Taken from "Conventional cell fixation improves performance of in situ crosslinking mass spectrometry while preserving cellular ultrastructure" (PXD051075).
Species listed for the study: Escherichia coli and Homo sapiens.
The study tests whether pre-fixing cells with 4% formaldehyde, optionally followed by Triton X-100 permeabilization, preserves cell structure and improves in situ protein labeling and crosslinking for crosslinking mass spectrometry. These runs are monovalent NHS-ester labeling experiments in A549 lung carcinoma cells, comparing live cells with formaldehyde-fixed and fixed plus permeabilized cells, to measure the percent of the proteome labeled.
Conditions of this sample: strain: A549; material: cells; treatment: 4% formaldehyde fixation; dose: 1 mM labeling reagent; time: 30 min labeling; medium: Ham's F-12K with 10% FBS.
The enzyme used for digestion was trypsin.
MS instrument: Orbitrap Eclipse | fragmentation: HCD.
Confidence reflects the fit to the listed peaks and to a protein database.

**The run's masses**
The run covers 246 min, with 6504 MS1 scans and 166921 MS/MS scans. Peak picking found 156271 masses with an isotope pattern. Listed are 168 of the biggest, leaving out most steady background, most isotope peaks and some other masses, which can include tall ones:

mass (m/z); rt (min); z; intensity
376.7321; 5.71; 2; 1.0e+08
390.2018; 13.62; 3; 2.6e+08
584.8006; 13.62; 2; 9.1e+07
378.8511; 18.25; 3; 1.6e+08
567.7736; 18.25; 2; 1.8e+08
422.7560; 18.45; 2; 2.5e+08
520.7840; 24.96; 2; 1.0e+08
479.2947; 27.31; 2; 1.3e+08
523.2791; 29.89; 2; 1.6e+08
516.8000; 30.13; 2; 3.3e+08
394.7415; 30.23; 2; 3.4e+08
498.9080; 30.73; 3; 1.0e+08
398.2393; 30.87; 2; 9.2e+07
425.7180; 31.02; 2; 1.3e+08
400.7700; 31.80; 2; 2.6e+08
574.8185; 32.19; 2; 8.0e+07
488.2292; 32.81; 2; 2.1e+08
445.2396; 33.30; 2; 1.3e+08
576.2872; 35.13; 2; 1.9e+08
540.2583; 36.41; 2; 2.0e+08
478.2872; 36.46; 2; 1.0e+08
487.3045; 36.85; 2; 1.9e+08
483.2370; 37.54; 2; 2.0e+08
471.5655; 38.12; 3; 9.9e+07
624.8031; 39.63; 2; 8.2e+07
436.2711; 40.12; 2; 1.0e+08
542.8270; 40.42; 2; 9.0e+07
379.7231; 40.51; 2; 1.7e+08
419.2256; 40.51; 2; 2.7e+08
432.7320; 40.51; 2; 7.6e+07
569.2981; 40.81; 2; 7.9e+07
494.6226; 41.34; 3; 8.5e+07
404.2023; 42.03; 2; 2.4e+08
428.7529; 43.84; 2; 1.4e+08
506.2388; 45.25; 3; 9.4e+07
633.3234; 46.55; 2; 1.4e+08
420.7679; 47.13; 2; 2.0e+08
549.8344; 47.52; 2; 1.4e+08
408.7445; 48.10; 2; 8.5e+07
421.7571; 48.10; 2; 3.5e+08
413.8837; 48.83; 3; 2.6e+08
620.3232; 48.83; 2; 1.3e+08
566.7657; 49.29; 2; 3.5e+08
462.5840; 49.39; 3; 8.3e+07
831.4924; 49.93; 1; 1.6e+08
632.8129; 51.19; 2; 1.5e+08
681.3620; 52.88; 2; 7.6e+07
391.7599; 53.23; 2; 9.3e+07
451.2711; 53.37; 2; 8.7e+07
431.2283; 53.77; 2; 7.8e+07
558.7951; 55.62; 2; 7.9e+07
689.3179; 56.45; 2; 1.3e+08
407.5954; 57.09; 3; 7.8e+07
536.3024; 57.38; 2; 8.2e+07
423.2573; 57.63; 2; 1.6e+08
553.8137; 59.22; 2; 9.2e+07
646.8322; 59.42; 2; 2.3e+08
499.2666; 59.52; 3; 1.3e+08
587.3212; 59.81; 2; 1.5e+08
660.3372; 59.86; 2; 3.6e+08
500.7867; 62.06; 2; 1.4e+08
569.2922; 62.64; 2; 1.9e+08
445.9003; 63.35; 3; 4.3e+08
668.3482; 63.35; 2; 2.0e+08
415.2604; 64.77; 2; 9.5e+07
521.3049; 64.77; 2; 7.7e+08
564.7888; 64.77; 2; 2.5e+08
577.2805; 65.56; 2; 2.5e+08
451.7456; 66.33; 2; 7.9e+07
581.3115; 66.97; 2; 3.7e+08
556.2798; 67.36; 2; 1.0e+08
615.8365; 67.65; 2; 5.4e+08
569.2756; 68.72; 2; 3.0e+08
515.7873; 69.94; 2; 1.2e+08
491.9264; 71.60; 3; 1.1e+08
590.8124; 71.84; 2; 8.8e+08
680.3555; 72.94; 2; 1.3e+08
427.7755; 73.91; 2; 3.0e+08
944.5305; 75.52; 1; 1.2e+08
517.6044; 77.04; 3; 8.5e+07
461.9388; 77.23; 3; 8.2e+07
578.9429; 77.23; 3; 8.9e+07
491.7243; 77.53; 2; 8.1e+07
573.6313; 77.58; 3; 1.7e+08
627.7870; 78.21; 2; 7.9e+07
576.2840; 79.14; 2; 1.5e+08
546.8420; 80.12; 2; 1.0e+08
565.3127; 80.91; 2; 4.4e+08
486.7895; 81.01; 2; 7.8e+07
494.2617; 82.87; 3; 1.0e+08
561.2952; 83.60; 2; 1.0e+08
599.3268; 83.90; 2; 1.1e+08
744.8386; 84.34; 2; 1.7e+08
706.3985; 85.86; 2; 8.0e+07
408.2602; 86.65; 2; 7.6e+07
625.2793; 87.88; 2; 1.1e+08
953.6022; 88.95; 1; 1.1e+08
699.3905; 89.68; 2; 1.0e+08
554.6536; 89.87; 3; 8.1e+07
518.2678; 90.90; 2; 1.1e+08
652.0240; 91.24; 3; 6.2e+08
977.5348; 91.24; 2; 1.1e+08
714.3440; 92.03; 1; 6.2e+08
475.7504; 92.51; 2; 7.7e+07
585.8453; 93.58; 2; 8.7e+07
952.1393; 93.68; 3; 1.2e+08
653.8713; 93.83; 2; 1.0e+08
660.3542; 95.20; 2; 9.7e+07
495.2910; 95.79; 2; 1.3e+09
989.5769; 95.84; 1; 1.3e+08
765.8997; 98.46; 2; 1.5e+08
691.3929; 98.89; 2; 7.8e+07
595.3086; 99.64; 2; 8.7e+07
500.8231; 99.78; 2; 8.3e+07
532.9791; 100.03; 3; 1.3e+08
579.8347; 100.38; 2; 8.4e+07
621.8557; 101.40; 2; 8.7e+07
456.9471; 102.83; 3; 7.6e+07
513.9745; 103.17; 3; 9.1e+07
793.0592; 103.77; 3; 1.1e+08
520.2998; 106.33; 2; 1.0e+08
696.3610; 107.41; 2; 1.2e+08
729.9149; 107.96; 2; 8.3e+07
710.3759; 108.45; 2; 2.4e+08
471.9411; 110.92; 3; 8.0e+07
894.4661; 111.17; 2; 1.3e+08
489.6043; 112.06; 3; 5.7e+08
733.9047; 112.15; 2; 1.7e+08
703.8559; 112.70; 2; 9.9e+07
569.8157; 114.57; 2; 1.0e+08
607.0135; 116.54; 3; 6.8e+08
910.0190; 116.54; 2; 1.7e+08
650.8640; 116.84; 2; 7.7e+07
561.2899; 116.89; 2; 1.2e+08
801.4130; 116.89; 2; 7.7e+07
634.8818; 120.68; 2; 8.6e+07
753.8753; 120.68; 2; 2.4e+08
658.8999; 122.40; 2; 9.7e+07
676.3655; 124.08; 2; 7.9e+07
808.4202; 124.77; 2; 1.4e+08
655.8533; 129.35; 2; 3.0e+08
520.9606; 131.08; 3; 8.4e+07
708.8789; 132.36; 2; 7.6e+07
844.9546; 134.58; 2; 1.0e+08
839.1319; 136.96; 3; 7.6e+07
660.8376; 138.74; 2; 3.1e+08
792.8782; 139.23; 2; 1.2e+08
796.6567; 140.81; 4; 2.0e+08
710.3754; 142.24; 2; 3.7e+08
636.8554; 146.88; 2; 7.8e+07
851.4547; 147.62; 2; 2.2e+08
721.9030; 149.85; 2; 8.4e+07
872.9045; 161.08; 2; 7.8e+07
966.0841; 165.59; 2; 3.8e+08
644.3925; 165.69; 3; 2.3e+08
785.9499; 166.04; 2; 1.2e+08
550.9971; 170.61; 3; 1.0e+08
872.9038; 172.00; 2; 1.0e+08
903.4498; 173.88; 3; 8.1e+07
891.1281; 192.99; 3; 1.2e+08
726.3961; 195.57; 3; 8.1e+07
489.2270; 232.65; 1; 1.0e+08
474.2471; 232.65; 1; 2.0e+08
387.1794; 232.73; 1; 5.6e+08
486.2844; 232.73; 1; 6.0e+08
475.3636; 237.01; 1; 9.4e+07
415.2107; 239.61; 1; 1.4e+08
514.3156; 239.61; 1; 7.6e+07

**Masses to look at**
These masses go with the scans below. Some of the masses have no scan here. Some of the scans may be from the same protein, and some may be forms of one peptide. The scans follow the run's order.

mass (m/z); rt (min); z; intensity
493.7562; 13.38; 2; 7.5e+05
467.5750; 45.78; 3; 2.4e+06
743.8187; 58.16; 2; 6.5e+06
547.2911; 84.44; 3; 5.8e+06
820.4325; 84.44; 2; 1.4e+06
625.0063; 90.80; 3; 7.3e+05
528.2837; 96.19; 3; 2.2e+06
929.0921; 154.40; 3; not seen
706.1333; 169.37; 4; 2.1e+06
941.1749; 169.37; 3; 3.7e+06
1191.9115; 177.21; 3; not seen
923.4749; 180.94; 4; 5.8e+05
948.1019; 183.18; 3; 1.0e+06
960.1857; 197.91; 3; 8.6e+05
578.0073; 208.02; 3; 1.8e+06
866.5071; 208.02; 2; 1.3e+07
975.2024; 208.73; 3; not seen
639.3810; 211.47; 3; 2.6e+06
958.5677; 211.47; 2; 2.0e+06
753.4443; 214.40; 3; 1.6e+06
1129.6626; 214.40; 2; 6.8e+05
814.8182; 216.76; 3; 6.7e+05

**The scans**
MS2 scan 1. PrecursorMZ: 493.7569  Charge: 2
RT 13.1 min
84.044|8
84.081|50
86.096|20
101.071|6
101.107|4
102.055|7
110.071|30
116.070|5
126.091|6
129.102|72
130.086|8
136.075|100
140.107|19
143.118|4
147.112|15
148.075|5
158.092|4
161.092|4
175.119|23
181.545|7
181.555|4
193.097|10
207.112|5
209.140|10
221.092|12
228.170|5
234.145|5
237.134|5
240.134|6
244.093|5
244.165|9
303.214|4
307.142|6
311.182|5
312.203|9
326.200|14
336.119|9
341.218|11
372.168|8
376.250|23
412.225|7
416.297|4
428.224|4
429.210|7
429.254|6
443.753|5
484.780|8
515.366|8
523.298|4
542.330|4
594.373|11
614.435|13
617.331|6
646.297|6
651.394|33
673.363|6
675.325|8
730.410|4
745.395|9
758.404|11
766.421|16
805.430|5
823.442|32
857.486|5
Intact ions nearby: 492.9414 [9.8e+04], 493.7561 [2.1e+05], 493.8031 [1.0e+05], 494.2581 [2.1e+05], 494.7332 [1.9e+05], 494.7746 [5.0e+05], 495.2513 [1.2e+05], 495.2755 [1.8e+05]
Fragment ions: immonium Y at 136.075; y1-H2O at 129.102; immonium K-NH3 at 84.081; y6 at 651.394; y8 at 823.442; y7 at 766.421; y1 at 147.112; y6²⁺ at 326.200; b2 at 221.092; y5 at 594.373; y3 at 341.218; a2 at 193.097; y2 at 244.165; b3 at 336.119; y1-NH3 at 130.086; y8²⁺ at 412.225; b6 at 646.297; internal GPR at 311.182; y8-H2O at 805.430; immonium K at 101.107
Suggested sequence: YGDGPRPPK
Estimated confidence: confident, 99%
Other possibilities: none
Probably co-isolated: YAHVVLRK [z=2] - y2 at 303.214; b3 at 372.168; y3 at 416.297; y4 at 515.366; y5 at 614.435

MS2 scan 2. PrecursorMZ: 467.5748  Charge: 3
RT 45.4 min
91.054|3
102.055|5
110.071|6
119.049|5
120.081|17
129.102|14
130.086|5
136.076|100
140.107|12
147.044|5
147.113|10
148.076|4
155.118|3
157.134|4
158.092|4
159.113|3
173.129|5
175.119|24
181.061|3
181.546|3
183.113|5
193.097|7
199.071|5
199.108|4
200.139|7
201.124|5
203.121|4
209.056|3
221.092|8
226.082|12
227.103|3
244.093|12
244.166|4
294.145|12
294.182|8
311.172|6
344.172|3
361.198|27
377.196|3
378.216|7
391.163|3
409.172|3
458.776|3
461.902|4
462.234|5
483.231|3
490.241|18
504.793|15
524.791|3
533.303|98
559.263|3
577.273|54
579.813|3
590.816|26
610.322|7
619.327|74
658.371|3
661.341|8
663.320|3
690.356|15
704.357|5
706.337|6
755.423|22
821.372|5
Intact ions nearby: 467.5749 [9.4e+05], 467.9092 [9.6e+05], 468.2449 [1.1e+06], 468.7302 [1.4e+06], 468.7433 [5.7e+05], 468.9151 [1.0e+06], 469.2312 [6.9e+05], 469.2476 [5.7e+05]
Against scan 1, this peptide measures about 414.20 Da heavier. Recurring here: scan 1's b2. Moved by the same mass, divided by the ion's charge: that scan's y2 to 658.371 (y5 here), y3 to 755.423 (y6 here), y6²⁺ to 533.303 (y9²⁺ here), y8²⁺ to 619.327 (y11²⁺ here).
Fragment ions: immonium Y at 136.076; y9²⁺ at 533.303; y11²⁺ at 619.327; y10²⁺ at 590.816; y1 at 175.119; y6 at 755.423; y8²⁺ at 504.793; b2 at 221.092; y6²⁺ at 378.216; y11-H2O²⁺ at 610.322; a2 at 193.097; parent-NH3³⁺ iso1 at 462.234; y1-NH3 at 158.092; parent-NH3³⁺ at 461.902; y3 at 377.196; y9-NH3²⁺ at 524.791; y5 at 658.371
Suggested sequence: YGDGPRPPK[Propionyl]MAR
Estimated confidence: fairly confident, 85%
Other possibilities: none

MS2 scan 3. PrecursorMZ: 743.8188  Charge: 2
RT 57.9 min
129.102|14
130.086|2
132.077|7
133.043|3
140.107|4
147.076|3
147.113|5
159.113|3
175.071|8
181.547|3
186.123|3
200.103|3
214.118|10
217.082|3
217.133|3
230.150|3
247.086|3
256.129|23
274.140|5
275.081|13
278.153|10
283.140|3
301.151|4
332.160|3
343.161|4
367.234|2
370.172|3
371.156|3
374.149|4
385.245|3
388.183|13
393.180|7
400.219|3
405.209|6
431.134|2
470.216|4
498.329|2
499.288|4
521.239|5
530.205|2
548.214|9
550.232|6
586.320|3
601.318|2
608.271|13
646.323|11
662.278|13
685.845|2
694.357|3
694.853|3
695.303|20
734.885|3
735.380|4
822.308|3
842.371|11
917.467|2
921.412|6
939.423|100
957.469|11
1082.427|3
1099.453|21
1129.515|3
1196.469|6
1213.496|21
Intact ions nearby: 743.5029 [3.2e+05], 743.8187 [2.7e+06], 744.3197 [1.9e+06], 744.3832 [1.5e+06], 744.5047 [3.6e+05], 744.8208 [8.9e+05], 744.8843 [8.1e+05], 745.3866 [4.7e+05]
Fragment ions: y8 at 939.423; b3-H2O at 256.129; y10 at 1213.496; y9 at 1099.453; y6 at 695.303; y1-H2O at 129.102; b4 at 388.183; internal NC[Carbamidomethyl] at 275.081; y5 at 608.271; internal PFSSQD at 662.278; y7 at 842.371; internal VN at 214.118; y2 at 278.153; b5 at 548.214; b2 at 175.071; y3 at 393.180; y9²⁺ at 550.232; y8-H2O at 921.412; y10-NH3 at 1196.469; y1 at 147.113; y4 at 521.239; b3 at 274.140; internal SVN at 301.151; internal VNC[Carbamidomethyl] at 374.149; y8²⁺ at 470.216; a2 at 147.076; b4-H2O at 370.172; b4-NH3 at 371.156; immonium C(cam) at 133.043; y9-NH3 at 1082.427; internal VN-CO at 186.123; internal SVN-H2O at 283.140; internal NC[Carbamidomethyl]-CO at 247.086; internal PFS at 332.160; b5-H2O at 530.205; y1-NH3 at 130.086
Suggested sequence: SSVNC[Carbamidomethyl]PFSSQDMK
Estimated confidence: confident, 99%
Other possibilities: none

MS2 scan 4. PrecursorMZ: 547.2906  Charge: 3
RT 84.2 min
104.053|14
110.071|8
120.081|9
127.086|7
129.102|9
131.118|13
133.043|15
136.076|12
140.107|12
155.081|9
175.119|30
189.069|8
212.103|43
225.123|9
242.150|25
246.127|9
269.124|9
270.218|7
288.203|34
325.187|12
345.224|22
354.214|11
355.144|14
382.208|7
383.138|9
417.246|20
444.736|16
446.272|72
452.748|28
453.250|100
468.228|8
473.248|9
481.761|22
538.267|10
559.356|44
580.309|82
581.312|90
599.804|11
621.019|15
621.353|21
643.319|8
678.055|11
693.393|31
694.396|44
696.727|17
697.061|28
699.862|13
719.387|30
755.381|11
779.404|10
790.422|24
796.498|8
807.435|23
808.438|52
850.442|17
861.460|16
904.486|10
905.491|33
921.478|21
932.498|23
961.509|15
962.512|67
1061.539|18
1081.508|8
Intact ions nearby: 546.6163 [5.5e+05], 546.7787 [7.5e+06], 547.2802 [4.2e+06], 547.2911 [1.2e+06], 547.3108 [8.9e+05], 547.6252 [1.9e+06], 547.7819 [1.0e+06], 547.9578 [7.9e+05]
Fragment ions: y4 at 446.272; y5 at 559.356; y2 at 288.203; y6 at 719.387; y1 at 175.119; b2 at 242.150; y7 at 790.422; y9 at 932.498; y3 at 345.224; b9 at 921.478; y10 at 1061.539; b8 at 850.442; y8 at 861.460; immonium C(cam) at 133.043; y13²⁺ at 699.862; y14-NH3²⁺ at 755.381; y11²⁺ at 599.804; b7 at 779.404; b2-NH3 at 225.123; y12²⁺ at 643.319; b10 at 1081.508; immonium H at 110.071
Suggested sequence: LQISHEAAAC[Carbamidomethyl]ITGLR
Estimated confidence: confident, 99%
Other possibilities: none
Probably co-isolated: MGPNIYELR [z=2] - b2 at 189.069; y3 at 417.246; y4 at 580.309; y5 at 693.393; y6 at 807.435; y7 at 904.486; y8 at 961.509

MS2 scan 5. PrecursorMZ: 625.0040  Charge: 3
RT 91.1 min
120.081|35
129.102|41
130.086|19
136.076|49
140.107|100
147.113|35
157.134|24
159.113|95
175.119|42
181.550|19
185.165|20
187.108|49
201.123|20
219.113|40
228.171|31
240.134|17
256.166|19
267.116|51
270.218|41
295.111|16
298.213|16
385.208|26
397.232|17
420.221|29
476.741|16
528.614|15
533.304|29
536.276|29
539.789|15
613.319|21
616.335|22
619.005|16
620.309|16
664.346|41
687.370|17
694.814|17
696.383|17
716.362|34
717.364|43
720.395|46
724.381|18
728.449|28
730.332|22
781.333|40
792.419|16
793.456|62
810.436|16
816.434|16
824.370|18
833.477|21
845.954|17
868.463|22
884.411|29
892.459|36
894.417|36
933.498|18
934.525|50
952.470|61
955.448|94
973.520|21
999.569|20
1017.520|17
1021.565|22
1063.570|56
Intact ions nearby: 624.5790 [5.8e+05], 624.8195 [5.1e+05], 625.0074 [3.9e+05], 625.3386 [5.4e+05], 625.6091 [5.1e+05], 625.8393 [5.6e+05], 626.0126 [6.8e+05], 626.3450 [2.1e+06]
Fragment ions: y1 at 175.119; y6 at 664.346; y8 at 892.459; y5 at 533.304; y4 at 420.221; b9 at 868.463; y16²⁺ at 816.434; parent-H2O³⁺ at 619.005; b11-H2O²⁺ at 539.789
Suggested sequence: QISRPSAAGIN[Deamidated]LMIGSTR
Estimated confidence: fairly confident, 85%
Other possibilities: none

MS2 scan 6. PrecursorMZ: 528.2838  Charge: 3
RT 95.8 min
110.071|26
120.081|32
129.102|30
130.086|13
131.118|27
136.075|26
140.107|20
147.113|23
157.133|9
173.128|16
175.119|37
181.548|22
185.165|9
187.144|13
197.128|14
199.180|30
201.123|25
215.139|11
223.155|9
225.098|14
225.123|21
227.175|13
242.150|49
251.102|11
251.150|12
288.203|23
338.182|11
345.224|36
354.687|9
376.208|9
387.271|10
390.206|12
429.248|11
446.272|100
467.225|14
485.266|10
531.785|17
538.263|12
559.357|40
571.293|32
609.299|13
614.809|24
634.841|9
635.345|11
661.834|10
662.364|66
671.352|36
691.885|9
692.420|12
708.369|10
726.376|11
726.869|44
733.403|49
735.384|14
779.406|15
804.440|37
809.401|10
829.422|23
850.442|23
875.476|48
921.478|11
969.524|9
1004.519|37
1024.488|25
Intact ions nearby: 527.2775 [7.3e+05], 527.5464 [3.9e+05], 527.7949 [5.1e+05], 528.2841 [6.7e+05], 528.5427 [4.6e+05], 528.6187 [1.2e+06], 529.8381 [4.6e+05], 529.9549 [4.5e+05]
Compared with scan 4, the neutral mass is about 57.02 Da lighter. The peaks in common include scan 4's b7, b8, b9, y1, y2, y3, y4 and y5. Moved by the same mass: scan 4's b10 to 1024.488, y6 to 662.364, y7 to 733.403, y8 to 804.440, y9 to 875.476.
Fragment ions: y4 at 446.272; y6 at 662.364; y7 at 733.403; b2 at 242.150; y9 at 875.476; y14-NH3²⁺ at 726.869; y5 at 559.357; y1 at 175.119; y8 at 804.440; y10 at 1004.519; y3 at 345.224; y13²⁺ at 671.352; y11²⁺ at 571.293; immonium H at 110.071; b10 at 1024.488; internal IS at 201.123; y12²⁺ at 614.809; y2 at 288.203; b8 at 850.442; b2-NH3 at 225.123; internal IS-CO at 173.128; b7 at 779.406; internal SH at 225.098; y14²⁺ at 735.384; internal ISHE at 467.225; internal IT-H2O at 197.128; internal IT-CO at 187.144; b7²⁺ at 390.206; internal ISH at 338.182; b9 at 921.478; internal IT at 215.139; y4-NH3 at 429.248; y14-H2O²⁺ at 726.376; b6 at 708.369; b6²⁺ at 354.687
Suggested sequence: LQISHEAAACITGLR
Estimated confidence: confident, 99%
Other possibilities: none

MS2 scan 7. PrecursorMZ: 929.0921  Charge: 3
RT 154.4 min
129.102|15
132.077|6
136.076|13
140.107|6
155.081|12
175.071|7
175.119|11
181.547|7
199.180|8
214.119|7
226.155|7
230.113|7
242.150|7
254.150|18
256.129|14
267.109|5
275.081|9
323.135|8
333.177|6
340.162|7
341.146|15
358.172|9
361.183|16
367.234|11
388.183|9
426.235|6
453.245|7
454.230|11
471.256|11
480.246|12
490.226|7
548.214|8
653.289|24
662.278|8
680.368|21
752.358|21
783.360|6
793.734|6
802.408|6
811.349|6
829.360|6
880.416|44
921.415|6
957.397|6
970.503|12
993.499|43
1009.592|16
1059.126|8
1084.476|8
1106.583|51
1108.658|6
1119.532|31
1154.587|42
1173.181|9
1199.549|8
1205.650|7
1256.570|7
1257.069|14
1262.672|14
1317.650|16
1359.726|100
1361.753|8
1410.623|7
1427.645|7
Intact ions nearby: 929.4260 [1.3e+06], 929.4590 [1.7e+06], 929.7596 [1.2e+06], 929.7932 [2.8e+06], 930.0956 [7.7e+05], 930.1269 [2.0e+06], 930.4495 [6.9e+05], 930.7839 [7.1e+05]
Against scan 3, this peptide measures about 1298.63 Da heavier. The peaks in common include that scan's b2, b4 and b5. Shifted by that mass, divided by the ion's charge: that scan's y8²⁺ to 1119.532 (y19²⁺ here), y9²⁺ to 1199.549 (y20²⁺ here).
Fragment ions: y10 at 1154.587; y19²⁺ at 1119.532; y11 at 1317.650; y1-H2O at 129.102; b3-H2O at 256.129; y21²⁺ iso1 at 1257.069; immonium Y at 136.076; y4 at 480.246; y8 at 970.503; b4 at 388.183; y20²⁺ at 1199.549; b5 at 548.214; internal PFSSQD at 662.278; y21²⁺ at 1256.570; b2 at 175.071; y3 at 333.177
Suggested sequence: SSVNC[Carbamidomethyl]PFSSQDMKYPSPFFVFGEK
Estimated confidence: fairly confident, 90%
Other possibilities: none

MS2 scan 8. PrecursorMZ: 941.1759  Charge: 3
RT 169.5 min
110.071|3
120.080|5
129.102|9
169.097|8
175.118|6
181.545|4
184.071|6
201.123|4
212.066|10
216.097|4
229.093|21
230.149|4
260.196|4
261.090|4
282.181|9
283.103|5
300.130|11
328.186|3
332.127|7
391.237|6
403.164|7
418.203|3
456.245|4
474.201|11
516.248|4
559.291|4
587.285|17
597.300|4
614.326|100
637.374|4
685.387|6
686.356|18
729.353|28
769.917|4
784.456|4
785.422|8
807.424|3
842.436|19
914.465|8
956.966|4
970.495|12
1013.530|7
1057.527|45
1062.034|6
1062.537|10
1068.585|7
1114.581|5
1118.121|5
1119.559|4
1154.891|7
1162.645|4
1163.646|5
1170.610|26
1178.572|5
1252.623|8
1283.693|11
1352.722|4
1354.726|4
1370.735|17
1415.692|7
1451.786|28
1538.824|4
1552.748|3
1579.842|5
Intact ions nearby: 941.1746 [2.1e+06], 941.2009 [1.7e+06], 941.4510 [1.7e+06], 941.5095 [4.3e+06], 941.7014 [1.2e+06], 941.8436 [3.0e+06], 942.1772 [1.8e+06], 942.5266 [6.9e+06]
Fragment ions: y5 at 614.326; y9 at 1057.527; y13 at 1451.786; y6 at 729.353; y10 at 1170.610; y7 at 842.436; b7 at 686.356; b13 at 1370.735; b6 at 587.285; y8 at 970.495; b5 at 474.201; y11 at 1283.693; internal PAI at 282.181; b8 at 785.422; internal PA at 169.097; b9 at 914.465; y19²⁺ at 1068.585; b10 at 1013.530; b4 at 403.164; internal AME at 332.127; y1 at 175.118; y20²⁺ at 1118.121; b11 at 1114.581; y14 at 1579.842; internal ME at 261.090; internal TK at 230.149; a6 at 559.291; y5-NH3 at 597.300; b15²⁺ at 769.917; y12 at 1354.726; b15 at 1538.824; b13-H2O at 1352.722; internal VT at 201.123; internal SQ at 216.097; internal VVE at 328.186; y3 at 418.203
Suggested sequence: AAMEALVVEVTKQPAIISQLDPVNER
Estimated confidence: confident, 99%
Other possibilities: none
Probably co-isolated: NNASTDYDLSDKSINPLGGFVHYGEVTNDFVMLK [z=4] - b2 at 229.093; y2 at 260.196; b3 at 300.130; y3 at 391.237; y5 at 637.374; y11 at 1252.623; y12 at 1415.692; y13 at 1552.748

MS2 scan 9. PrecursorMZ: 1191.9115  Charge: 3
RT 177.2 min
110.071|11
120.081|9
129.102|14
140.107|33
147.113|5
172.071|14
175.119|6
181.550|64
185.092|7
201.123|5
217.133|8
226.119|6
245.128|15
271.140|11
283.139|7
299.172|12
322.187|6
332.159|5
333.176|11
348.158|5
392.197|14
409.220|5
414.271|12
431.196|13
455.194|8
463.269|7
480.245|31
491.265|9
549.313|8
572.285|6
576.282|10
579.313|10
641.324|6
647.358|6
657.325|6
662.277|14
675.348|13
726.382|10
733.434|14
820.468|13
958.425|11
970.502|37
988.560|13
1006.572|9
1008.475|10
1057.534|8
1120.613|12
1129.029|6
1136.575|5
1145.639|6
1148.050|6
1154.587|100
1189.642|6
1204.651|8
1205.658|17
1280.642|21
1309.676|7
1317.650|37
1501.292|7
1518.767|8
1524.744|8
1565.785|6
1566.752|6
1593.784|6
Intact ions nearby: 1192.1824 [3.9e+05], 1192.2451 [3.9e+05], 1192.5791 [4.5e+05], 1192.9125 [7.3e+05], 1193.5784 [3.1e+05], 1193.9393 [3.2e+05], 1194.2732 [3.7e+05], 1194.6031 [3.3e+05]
Compared with scan 7, this peptide measures about 788.46 Da heavier. Recurring here: that scan's y3, y4, y8, y10 and y11.
Fragment ions: y10 at 1154.587; y8 at 970.502; y11 at 1317.650; y4 at 480.245; b11 at 1280.642; internal PF at 245.128; internal PFF at 392.197; b6 at 733.434; y1-H2O at 129.102; internal PFSSQD at 662.277; b9-H2O at 988.560; internal DMK[Propionyl] at 431.196; internal PSPFFV at 675.348; b7 at 820.468; b10 at 1120.613; b3 at 299.172; immonium H at 110.071; y3 at 333.176; y6 at 726.382; internal MK[Propionyl]YP at 576.282; y5 at 579.313; b9 at 1006.572; immonium F at 120.081; internal PFFV at 491.265; b5 at 549.313; internal PF-CO at 217.133; y9 at 1057.534; internal PS at 185.092; internal HK[Propionyl] at 322.187; b14-H2O at 1593.784; b19²⁺ at 1129.029; internal PFS at 332.159; internal HK[Propionyl]S at 409.220; y1 at 147.113; y10-H2O at 1136.575
Suggested sequence: NALIHK[Propionyl]SSVNC[Carbamidomethyl]PFSSQDMK[Propionyl]YPSPFFVFGEK
Estimated confidence: fairly confident, 90%
Other possibilities: none

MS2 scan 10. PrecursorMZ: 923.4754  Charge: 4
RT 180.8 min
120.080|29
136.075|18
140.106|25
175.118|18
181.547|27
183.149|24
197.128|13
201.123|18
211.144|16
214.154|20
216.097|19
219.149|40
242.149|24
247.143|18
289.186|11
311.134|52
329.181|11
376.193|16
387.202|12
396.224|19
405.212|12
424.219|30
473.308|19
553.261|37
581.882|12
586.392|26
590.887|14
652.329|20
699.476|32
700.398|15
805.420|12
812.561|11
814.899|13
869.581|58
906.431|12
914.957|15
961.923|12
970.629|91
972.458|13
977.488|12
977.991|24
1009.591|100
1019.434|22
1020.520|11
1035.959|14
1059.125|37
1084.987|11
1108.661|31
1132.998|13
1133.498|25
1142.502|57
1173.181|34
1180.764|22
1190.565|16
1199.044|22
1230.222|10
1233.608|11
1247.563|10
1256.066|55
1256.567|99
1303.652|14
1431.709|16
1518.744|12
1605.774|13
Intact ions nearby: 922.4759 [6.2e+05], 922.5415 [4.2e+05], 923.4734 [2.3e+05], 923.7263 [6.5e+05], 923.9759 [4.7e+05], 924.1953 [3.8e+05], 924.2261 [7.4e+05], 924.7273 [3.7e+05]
Fragment ions: b22²⁺ iso1 at 1256.567; y9 at 970.629; y8 at 869.581; b20²⁺ at 1142.502; b22²⁺ at 1256.066; a2 at 219.149; y6 at 699.476; immonium F at 120.080; y5 at 586.392; b20-H2O²⁺ at 1133.498; b21²⁺ at 1199.044; y11 at 1180.764; y4 at 473.308; b2 at 247.143; y2-NH3 at 201.123; y11²⁺ at 590.887; b9 at 972.458; b4 at 405.212; b17²⁺ at 961.923; y11-H2O²⁺ at 581.882; b4-H2O at 387.202; y3 at 289.186; y7 at 812.561; b19²⁺ at 1084.987; b22-NH3²⁺ at 1247.563
Suggested sequence: FVSAIEGMHPNQEDHETFVDINPLTGIILK[Propionyl]AAK
Estimated confidence: tentative, 40%
Other possibilities: none

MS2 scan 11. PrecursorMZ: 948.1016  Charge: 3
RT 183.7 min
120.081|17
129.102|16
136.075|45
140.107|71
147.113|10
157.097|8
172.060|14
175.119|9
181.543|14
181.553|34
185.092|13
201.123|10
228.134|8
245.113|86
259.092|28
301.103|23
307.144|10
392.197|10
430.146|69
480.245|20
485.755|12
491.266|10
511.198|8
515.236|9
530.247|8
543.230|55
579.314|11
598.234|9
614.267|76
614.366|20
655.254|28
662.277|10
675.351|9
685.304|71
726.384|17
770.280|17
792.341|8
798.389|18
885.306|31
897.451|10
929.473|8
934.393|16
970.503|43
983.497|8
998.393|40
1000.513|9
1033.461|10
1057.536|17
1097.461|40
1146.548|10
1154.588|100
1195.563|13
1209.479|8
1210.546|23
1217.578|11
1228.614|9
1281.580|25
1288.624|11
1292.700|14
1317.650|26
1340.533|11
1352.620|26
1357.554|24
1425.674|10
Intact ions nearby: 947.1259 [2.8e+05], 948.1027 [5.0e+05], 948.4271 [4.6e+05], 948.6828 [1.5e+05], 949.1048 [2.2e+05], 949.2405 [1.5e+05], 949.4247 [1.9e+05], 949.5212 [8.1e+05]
Fragment ions: y10 at 1154.588; immonium Y at 136.075; y8 at 970.503; y11 at 1317.650; y4 at 480.245; immonium F at 120.081; y9 at 1057.536; y6 at 726.384; y1-H2O at 129.102; y8²⁺ at 485.755; y5 at 579.314; b12 at 1340.533; internal PFF at 392.197; internal PFSSQD at 662.277; internal PFFV at 491.266; y1 at 147.113; internal PSPFFV at 675.351; b7 at 792.341; b11 at 1209.479
Suggested sequence: SSVNC[Carbamidomethyl]PFSSQDMK[Propionyl]YPSPFFVFGEK with an M+1 precursor
Estimated confidence: tentative, 40%
Other possibilities: none

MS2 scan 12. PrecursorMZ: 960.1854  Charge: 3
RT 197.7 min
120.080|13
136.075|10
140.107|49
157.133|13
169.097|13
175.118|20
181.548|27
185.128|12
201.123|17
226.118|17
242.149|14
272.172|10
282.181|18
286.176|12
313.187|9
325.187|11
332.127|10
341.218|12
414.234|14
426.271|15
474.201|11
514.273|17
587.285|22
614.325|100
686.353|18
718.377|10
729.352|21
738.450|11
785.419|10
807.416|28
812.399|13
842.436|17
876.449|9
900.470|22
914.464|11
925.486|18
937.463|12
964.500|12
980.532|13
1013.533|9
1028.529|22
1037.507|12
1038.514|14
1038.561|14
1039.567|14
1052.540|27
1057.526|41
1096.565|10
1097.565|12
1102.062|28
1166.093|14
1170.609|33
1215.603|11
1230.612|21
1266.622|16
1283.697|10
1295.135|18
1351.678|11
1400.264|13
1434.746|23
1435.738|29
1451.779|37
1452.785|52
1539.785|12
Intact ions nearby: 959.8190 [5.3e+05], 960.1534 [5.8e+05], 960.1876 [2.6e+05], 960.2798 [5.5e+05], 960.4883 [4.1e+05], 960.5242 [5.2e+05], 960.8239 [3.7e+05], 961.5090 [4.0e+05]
Fragment ions: y5 at 614.325; y13 iso1 at 1452.785; y9 at 1057.526; y13 at 1451.779; y10 at 1170.609; y13-NH3 iso1 at 1435.738; y13-NH3 at 1434.746; b6 at 587.285; y6 at 729.352; y1 at 175.118; internal PAI at 282.181; b7 at 686.353; y7 at 842.436; internal TK[Propionyl]Q at 414.234; b11-H2O iso1 at 1097.565; b5 at 474.201; b9 at 914.464; y11 at 1283.697; b8 at 785.419; b11-H2O at 1096.565; internal AME at 332.127; b10 at 1013.533
Suggested sequence: AAMEALVVEVTK[Propionyl]QPAIISQLDPVNER with an M+1 precursor
Estimated confidence: fairly confident, 90%
Other possibilities: none

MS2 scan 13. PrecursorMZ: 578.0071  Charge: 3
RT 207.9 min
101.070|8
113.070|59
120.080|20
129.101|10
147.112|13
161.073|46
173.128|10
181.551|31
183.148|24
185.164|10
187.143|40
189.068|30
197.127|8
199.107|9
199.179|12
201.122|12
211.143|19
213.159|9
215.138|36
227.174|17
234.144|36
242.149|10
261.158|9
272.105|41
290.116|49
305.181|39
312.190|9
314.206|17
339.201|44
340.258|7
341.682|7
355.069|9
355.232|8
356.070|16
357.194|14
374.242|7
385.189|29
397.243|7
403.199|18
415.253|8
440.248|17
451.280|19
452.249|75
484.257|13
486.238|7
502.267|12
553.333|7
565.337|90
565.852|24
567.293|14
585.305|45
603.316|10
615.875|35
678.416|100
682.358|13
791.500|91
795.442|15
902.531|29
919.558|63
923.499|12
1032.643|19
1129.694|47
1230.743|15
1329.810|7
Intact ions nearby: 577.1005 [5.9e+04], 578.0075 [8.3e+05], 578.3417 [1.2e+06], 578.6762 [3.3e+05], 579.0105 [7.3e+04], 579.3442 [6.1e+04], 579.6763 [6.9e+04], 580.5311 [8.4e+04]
Fragment ions: y6 at 678.416; y7 at 791.500; y5 at 565.337; y4 at 452.249; y8 at 919.558; b3 at 290.116; y10 at 1129.694; a2 at 161.073; b6-H2O at 585.305; internal PLQ at 339.201; b3-H2O at 272.105; internal TL-CO at 187.143; y3 at 305.181; internal TL at 215.138; y2 at 234.144; y11²⁺ at 615.875; b2 at 189.068; b4-H2O at 385.189; y8-NH3 at 902.531; internal PL-CO at 183.148; immonium F at 120.080; internal PL at 211.143; y8-H2O²⁺ at 451.280; y9 at 1032.643; b4 at 403.199; internal TPLQ at 440.248; internal TLV at 314.206; internal LL at 227.174; y11 at 1230.743; b8-H2O at 795.442; y1 at 147.112; b5-H2O at 484.257; b7-H2O at 682.358; b9-H2O at 923.499; internal LL-CO at 199.179; internal VT at 201.122; b5 at 502.267; b6 at 603.316; y1-H2O at 129.101; internal LV-CO at 185.164; internal LQ at 242.149; internal VT-CO at 173.128; internal LV at 213.159; internal LF at 261.158; internal TPL at 312.190; internal TP at 199.107; internal TL-H2O at 197.127; internal TLVT at 415.253; immonium Q at 101.070; internal LQL at 355.232; y12 at 1329.810; internal LLF at 374.242; internal LLL at 340.258
Suggested sequence: GMTLVTPLQLLLFASK
Estimated confidence: confident, 99%
Other possibilities: none

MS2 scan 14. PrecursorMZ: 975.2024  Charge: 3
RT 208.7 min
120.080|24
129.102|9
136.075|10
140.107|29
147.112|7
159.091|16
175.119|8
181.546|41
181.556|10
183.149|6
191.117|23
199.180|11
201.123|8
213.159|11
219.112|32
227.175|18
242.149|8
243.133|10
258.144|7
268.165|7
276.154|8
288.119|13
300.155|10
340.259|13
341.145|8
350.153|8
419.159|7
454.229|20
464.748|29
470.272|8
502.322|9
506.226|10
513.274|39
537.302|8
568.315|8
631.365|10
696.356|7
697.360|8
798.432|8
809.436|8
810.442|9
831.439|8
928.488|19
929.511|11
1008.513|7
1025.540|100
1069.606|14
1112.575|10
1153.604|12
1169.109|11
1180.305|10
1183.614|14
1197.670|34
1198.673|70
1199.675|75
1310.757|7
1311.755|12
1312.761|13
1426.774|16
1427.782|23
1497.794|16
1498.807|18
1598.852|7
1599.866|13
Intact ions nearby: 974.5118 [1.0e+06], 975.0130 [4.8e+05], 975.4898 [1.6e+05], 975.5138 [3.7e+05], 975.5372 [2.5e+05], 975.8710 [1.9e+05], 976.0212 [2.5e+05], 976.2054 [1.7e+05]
Fragment ions: y9 at 1025.540; y9²⁺ at 513.274; y8²⁺ at 464.748; y8 at 928.488; immonium W at 159.091; y10 at 1153.604; internal TPT at 300.155; immonium Y at 136.075; y7 at 831.439; y4 at 470.272; b8-H2O at 798.432; y1 at 175.119; b12-NH3 at 1310.757; internal GLS at 258.144; y9-NH3 at 1008.513
Suggested sequence: STASALTK[Propionyl]LLTK[Propionyl]GLSWQPPPYTPTPR
Estimated confidence: tentative, 40%
Other possibilities: none

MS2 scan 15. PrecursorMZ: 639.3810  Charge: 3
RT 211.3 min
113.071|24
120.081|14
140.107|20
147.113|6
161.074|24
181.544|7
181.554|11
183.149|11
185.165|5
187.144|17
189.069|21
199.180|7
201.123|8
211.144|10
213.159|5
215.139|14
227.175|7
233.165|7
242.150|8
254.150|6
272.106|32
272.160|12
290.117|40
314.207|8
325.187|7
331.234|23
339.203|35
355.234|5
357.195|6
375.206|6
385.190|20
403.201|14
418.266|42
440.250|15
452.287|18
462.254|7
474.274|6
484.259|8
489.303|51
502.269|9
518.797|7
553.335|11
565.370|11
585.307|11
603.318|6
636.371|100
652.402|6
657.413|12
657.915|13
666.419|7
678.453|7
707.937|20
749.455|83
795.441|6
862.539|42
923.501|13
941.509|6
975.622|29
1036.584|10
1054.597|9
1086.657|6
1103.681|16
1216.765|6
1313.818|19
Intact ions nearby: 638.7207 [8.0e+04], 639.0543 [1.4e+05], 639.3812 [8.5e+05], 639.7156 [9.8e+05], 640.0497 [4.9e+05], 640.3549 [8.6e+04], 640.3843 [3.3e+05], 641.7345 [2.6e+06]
Against scan 13, the neutral mass is about 184.12 Da heavier. Recurring here: scan 13's b2, b3, b4, b5, b6 and y1. Shifted by that mass: scan 13's y2 to 418.266 (y3 here), y3 to 489.303 (y4 here), y4 to 636.371 (y5 here), y5 to 749.455 (y6 here), y6 to 862.539 (y7 here).
Fragment ions: y5 at 636.371; y6 at 749.455; y4 at 489.303; y7 at 862.539; y3 at 418.266; b3 at 290.117; internal PLQ at 339.203; b3-H2O at 272.106; y8 at 975.622; a2 at 161.074; y2 at 331.234; b2 at 189.069; y12²⁺ at 707.937; b4-H2O at 385.190; y11 at 1313.818; internal PLQL at 452.287; internal TL-CO at 187.144; y9 at 1103.681; internal TPLQ at 440.250; immonium F at 120.081; internal TL at 215.139; b4 at 403.201; y11²⁺ iso1 at 657.915; b9-H2O at 923.501; internal SK[Propionyl] at 272.160; y11²⁺ at 657.413; internal PLQLL at 565.370; internal PL-CO at 183.149; b6-H2O at 585.307; b10-H2O at 1036.584; internal PL at 211.144; b5 at 502.269; b10 at 1054.597; b5-H2O at 484.259; y2-NH3 at 314.207; y3-NH3²⁺ at 201.123; internal LQ at 242.150; internal LL at 227.175; internal LL-CO at 199.180; internal PLQLLL at 678.453; a5 at 474.274; b8-H2O at 795.441; b9 at 941.509; b6 at 603.318; y1 at 147.113; internal SK[Propionyl]-H2O at 254.150; a4 at 375.206; y10 at 1216.765; y9-NH3 at 1086.657; internal LV at 213.159; internal LQL at 355.234; internal LV-CO at 185.165
Suggested sequence: GMTLVTPLQLLLFASK[Propionyl]K
Estimated confidence: fairly confident, 90%
Other possibilities: none

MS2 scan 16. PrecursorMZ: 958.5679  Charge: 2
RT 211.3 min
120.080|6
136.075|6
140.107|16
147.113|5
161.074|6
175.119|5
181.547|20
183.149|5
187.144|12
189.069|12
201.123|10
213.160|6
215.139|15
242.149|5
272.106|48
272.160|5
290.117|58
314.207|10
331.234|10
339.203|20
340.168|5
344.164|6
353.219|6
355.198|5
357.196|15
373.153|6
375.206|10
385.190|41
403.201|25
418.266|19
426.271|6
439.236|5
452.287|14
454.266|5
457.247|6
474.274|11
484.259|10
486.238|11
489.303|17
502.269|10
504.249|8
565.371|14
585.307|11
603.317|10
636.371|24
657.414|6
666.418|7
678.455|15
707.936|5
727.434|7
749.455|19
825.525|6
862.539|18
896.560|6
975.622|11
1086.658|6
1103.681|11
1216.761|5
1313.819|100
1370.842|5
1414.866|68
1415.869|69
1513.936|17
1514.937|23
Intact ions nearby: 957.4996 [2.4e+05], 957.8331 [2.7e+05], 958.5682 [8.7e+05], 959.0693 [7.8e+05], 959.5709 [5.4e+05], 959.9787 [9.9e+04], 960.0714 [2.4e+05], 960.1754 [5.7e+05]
The same neutral mass as scan 15, in a different charge state and at about the same time. Shared peaks include that scan's y6, y7, y8, y9, y10, y11, y11²⁺ and y12²⁺.
Fragment ions: y11 at 1313.819; y12 iso1 at 1415.869; y12 at 1414.866; b3 at 290.117; b3-H2O at 272.106; b4-H2O at 385.190; b4 at 403.201; y5 at 636.371; y13 iso1 at 1514.937; internal PLQ at 339.203; y3 at 418.266; y6 at 749.455; y7 at 862.539; y4 at 489.303; y13 at 1513.936; internal PLQLLL at 678.455; internal TL at 215.139; internal PLQL at 452.287; internal PLQLL at 565.371; b2 at 189.069; internal TL-CO at 187.144; y8 at 975.622; y9 at 1103.681; a5 at 474.274; b6-H2O at 585.307; b5-H2O at 484.259; y2-NH3 at 314.207; a4 at 375.206; b5 at 502.269; internal VT at 201.123; y2 at 331.234; b6 at 603.317; internal LV at 213.160; y9-NH3 at 1086.658; a2 at 161.074; immonium F at 120.080; y11²⁺ at 657.414; internal SK[Propionyl] at 272.160; y12²⁺ at 707.936; y10 at 1216.761; internal LQ at 242.149; y1 at 147.113
Suggested sequence: GMTLVTPLQLLLFASK[Propionyl]K
Estimated confidence: fairly confident, 90%
Other possibilities: none

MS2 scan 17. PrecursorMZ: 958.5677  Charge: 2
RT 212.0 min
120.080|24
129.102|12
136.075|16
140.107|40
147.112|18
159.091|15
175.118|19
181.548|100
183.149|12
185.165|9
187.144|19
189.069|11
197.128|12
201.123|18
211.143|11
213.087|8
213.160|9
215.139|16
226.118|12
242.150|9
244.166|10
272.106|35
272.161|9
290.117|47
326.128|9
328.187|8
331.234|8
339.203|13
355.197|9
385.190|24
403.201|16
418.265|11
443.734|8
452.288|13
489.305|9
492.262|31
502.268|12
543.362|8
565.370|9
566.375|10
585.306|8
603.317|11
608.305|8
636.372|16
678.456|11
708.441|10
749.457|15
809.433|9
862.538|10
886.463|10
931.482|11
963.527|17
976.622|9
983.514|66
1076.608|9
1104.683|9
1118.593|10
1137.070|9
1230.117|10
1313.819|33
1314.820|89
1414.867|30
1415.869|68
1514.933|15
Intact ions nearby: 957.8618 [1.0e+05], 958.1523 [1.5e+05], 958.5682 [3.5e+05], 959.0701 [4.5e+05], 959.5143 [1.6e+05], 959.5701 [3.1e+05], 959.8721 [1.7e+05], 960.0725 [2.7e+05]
The same neutral mass as scan 15, at another charge. Recurring here: scan 15's y1, y2, y3, y4, y5, y6, y7 and y11.
Fragment ions: b3 at 290.117; b3-H2O at 272.106; y11 at 1313.819; y12 at 1414.867; b4-H2O at 385.190; immonium F at 120.080; y1 at 147.112; y5 at 636.372; b4 at 403.201; y6 at 749.457; internal PLQ at 339.203; internal PLQL at 452.288; y1-H2O at 129.102; b5 at 502.268; y3 at 418.265; b2 at 189.069; internal PLQLLL at 678.456; b6 at 603.317; y7 at 862.538; y4 at 489.305; internal PLQLL at 565.370; b6-H2O at 585.306; y2 at 331.234
Suggested sequence: GMTLVTPLQLLLFASK[Propionyl]K
Estimated confidence: fairly confident, 90%
Other possibilities: none

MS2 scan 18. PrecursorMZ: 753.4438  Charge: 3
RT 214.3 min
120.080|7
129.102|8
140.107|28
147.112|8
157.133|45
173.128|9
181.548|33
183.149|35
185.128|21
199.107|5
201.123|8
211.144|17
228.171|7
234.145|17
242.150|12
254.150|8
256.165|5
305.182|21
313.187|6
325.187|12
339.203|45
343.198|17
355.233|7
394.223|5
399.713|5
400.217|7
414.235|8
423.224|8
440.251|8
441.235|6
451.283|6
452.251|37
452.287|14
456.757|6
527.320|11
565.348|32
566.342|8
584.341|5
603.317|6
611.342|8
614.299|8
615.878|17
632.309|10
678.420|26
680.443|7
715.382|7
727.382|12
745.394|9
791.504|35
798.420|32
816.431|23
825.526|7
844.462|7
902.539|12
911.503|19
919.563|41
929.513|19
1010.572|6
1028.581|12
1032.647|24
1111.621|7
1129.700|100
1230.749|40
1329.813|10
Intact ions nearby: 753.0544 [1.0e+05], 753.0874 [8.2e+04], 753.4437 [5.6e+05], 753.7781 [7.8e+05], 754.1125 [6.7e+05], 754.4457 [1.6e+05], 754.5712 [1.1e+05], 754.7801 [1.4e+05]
Compared with scan 13, the neutral mass is about 526.31 Da heavier. Recurring here: that scan's y6, y7, y8, y9, y10, y11, y11²⁺ and y12. Moved by the same mass: that scan's b2 to 715.382 (b7 here), b3 to 816.431 (b8 here), b4 to 929.513 (b9 here), b5 to 1028.581 (b10 here).
Fragment ions: y10 at 1129.700; internal PLQ at 339.203; a2 at 157.133; y8 at 919.563; y11 at 1230.749; y4 at 452.251; internal PL-CO at 183.149; y7 at 791.504; y10²⁺ at 565.348; b8-H2O at 798.420; y6 at 678.420; y9 at 1032.647; b8 at 816.431; y3 at 305.182; b2 at 185.128; b9-H2O at 911.503; b9 at 929.513; y2 at 234.145; y11²⁺ at 615.878; b4 at 343.198; internal PL at 211.144; internal PLQL at 452.287; y8-NH3 at 902.539; internal K[Propionyl]G at 242.150; b10 at 1028.581; b4-H2O at 325.187; b5 at 527.320; y12 at 1329.813; internal IS-CO at 173.128; y1 at 147.112; internal IS at 201.123; internal TPLQ at 440.251; y1-H2O at 129.102; b3-H2O at 254.150; b11-H2O at 1111.621; internal SAK[Propionyl]G at 400.217; internal LQL at 355.233; b7 at 715.382; internal AK[Propionyl]-CO at 228.171; immonium F at 120.080; internal AK[Propionyl]G at 313.187; b10-H2O at 1010.572; y8-H2O²⁺ at 451.283; internal AK[Propionyl] at 256.165; b6 at 584.341; b8-H2O²⁺ at 399.713; internal TP at 199.107
Suggested sequence: AISAK[Propionyl]GMTLVTPLQLLLFASK
Estimated confidence: fairly confident, 90%
Other possibilities: none

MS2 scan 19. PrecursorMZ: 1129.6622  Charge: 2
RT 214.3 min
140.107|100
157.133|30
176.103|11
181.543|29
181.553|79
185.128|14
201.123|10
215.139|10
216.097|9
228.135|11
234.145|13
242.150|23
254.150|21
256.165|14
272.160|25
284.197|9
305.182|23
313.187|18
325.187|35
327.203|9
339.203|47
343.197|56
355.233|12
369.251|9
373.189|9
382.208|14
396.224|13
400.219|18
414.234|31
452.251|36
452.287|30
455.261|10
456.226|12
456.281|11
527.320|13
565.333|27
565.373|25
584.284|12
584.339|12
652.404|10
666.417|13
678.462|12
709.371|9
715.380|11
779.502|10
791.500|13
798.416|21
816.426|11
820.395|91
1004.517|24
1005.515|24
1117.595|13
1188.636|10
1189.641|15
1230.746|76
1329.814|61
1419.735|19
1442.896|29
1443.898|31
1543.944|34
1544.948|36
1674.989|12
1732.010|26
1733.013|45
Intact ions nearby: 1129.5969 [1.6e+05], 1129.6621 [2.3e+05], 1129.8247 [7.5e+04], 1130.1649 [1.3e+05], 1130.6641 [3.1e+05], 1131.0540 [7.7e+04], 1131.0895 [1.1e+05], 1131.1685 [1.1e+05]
The same neutral mass as scan 18, at another charge and at about the same time. The peaks in common include scan 18's b7, b8, y2, y3, y4, y7, y11 and y12.
Fragment ions: y11 at 1230.746; y12 at 1329.814; b4 at 343.197; internal PLQ at 339.203; y16 iso1 at 1733.013; y14 iso1 at 1544.948; y4 at 452.251; b4-H2O at 325.187; y14 at 1543.944; y13 iso1 at 1443.898; a2 at 157.133; internal PLQL at 452.287; y13 at 1442.896; y5 at 565.333; y16 at 1732.010; internal PLQLL at 565.373; b3 at 272.160; y3 at 305.182; b8-H2O at 798.416; b3-H2O at 254.150; internal SAK[Propionyl]G at 400.219; internal AK[Propionyl]G at 313.187; b2 at 185.128; b5 at 527.320; y2 at 234.145; y7 at 791.500; b6 at 584.339; internal LQL at 355.233; y15 at 1674.989; b8 at 816.426; internal ISAK[Propionyl] at 456.281; b7 at 715.380; internal K[Propionyl]GM at 373.189
Suggested sequence: AISAK[Propionyl]GMTLVTPLQLLLFASK
Estimated confidence: fairly confident, 90%
Other possibilities: none

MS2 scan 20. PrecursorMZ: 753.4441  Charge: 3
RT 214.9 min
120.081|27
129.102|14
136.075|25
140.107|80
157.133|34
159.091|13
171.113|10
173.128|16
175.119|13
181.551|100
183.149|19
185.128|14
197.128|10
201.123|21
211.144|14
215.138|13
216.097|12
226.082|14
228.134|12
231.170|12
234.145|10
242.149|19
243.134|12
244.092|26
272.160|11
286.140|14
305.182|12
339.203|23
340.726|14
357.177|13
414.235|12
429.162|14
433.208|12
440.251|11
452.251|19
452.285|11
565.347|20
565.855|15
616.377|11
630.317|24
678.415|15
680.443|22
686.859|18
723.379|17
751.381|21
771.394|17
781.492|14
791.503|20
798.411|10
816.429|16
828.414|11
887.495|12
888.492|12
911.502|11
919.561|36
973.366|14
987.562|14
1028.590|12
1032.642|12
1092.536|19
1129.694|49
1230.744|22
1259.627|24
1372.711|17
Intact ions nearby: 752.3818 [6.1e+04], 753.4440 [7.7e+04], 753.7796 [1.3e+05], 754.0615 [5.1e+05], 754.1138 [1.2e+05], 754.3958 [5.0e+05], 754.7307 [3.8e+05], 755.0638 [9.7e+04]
The same neutral mass as scan 19, at another charge. The peaks in common include that scan's b2, b3, b8, y2, y3, y4, y7 and y11.
Fragment ions: y10 at 1129.694; y8 at 919.561; a2 at 157.133; immonium F at 120.081; internal PLQ at 339.203; y11 at 1230.744; y10²⁺ at 565.347; y7 at 791.503; y4 at 452.251; b8 at 816.429; y6 at 678.415; b2 at 185.128; y1-H2O at 129.102; b10 at 1028.590; y9 at 1032.642; y3 at 305.182; internal PLQL at 452.285; b9-H2O at 911.502; b3 at 272.160; internal TPLQ at 440.251; y2 at 234.145; b8-H2O at 798.411
Suggested sequence: AISAK[Propionyl]GMTLVTPLQLLLFASK
Estimated confidence: fairly confident, 90%
Other possibilities: none

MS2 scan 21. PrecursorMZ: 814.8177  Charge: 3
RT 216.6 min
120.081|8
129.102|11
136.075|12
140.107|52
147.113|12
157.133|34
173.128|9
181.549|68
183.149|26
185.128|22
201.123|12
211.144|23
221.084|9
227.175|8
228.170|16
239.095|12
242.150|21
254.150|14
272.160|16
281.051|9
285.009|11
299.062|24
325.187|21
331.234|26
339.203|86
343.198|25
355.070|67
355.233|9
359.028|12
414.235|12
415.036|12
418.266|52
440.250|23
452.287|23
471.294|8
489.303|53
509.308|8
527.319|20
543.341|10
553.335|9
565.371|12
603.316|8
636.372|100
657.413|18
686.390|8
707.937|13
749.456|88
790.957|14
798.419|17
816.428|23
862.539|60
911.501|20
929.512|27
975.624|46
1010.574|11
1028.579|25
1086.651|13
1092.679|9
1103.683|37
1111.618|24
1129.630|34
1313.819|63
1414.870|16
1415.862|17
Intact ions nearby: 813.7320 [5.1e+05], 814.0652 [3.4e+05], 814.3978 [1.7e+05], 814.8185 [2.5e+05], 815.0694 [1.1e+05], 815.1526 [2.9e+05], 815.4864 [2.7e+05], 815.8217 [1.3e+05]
Against scan 20, this peptide measures about 184.12 Da heavier. The peaks in common include that scan's b2, b3, b8 and b10. Shifted by that mass: that scan's y2 to 418.266 (y3 here), y3 to 489.303 (y4 here), y4 to 636.372 (y5 here), y6 to 862.539 (y7 here), y7 to 975.624 (y8 here).
Fragment ions: y5 at 636.372; y6 at 749.456; internal PLQ at 339.203; y11 at 1313.819; y7 at 862.539; y4 at 489.303; y3 at 418.266; y8 at 975.624; y9 at 1103.683; b11 at 1129.630; a2 at 157.133; b9 at 929.512; y2 at 331.234; internal PL-CO at 183.149; b4 at 343.198; b10 at 1028.579; b11-H2O at 1111.618; internal PL at 211.144; b8 at 816.428; internal TPLQ at 440.250; internal PLQL at 452.287; b2 at 185.128; b4-H2O at 325.187; internal K[Propionyl]G at 242.150; b5 at 527.319; b9-H2O at 911.501; y11²⁺ at 657.413; y12 iso1 at 1415.862; b8-H2O at 798.419; b3 at 272.160; y12 at 1414.870; b3-H2O at 254.150; b15²⁺ at 790.957; y12²⁺ at 707.937; y9-NH3 at 1086.651; y1 at 147.113; y3-NH3²⁺ at 201.123; internal PLQLL at 565.371; b10-H2O at 1010.574; y1-H2O at 129.102; y9-H2O²⁺ at 543.341; internal LQL at 355.233; y4-H2O at 471.294; immonium F at 120.081; internal LL at 227.175; b5-H2O at 509.308
Suggested sequence: AISAK[Propionyl]GMTLVTPLQLLLFASK[Propionyl]K
Estimated confidence: fairly confident, 90%
Other possibilities: none

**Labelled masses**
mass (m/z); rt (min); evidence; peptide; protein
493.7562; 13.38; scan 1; YGDGPRPPK; DHX9
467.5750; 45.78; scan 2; YGDGPRPPK[Propionyl]MAR; DHX9
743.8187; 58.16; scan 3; SSVNC[Carbamidomethyl]PFSSQDMK; DHX9
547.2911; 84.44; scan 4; LQISHEAAAC[Carbamidomethyl]ITGLR; DHX9
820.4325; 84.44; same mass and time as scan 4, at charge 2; LQISHEAAAC[Carbamidomethyl]ITGLR; DHX9
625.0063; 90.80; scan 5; QISRPSAAGIN[Deamidated]LMIGSTR; DHX9
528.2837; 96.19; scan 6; LQISHEAAACITGLR; DHX9
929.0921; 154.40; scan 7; SSVNC[Carbamidomethyl]PFSSQDMKYPSPFFVFGEK; DHX9
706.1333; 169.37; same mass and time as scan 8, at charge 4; AAMEALVVEVTKQPAIISQLDPVNER; DHX9
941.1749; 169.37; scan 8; AAMEALVVEVTKQPAIISQLDPVNER; DHX9
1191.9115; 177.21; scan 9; NALIHK[Propionyl]SSVNC[Carbamidomethyl]PFSSQDMK[Propionyl]YPSPFFVFGEK; DHX9
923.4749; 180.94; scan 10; FVSAIEGMHPNQEDHETFVDINPLTGIILK[Propionyl]AAK (only a guess); SCARB2, if the peptide is right
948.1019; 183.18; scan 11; SSVNC[Carbamidomethyl]PFSSQDMK[Propionyl]YPSPFFVFGEK with an M+1 precursor (only a guess); DHX9, if the peptide is right
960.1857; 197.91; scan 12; AAMEALVVEVTK[Propionyl]QPAIISQLDPVNER with an M+1 precursor; DHX9
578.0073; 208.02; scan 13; GMTLVTPLQLLLFASK; DHX9
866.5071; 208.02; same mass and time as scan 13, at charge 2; GMTLVTPLQLLLFASK; DHX9
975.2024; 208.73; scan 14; STASALTK[Propionyl]LLTK[Propionyl]GLSWQPPPYTPTPR (only a guess); HUWE1, if the peptide is right
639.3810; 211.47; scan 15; GMTLVTPLQLLLFASK[Propionyl]K; DHX9
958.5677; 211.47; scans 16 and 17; GMTLVTPLQLLLFASK[Propionyl]K; DHX9
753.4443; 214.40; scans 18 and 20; AISAK[Propionyl]GMTLVTPLQLLLFASK; DHX9
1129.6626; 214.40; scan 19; AISAK[Propionyl]GMTLVTPLQLLLFASK; DHX9
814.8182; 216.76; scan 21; AISAK[Propionyl]GMTLVTPLQLLLFASK[Propionyl]K; DHX9

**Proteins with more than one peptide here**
- Scans 1, 2, 3, 4, 5, 6, 7, 8, 9, 12, 13, 15, 16, 17, 18, 19, 20 and 21: 12 peptides of ATP-dependent RNA helicase A (DHX9, Q08211). These scans cover residues 1019-1048, 1053-1074, 1090-1130 and 1137-1166 of its 1270 residues. Scan 11 may belong here too.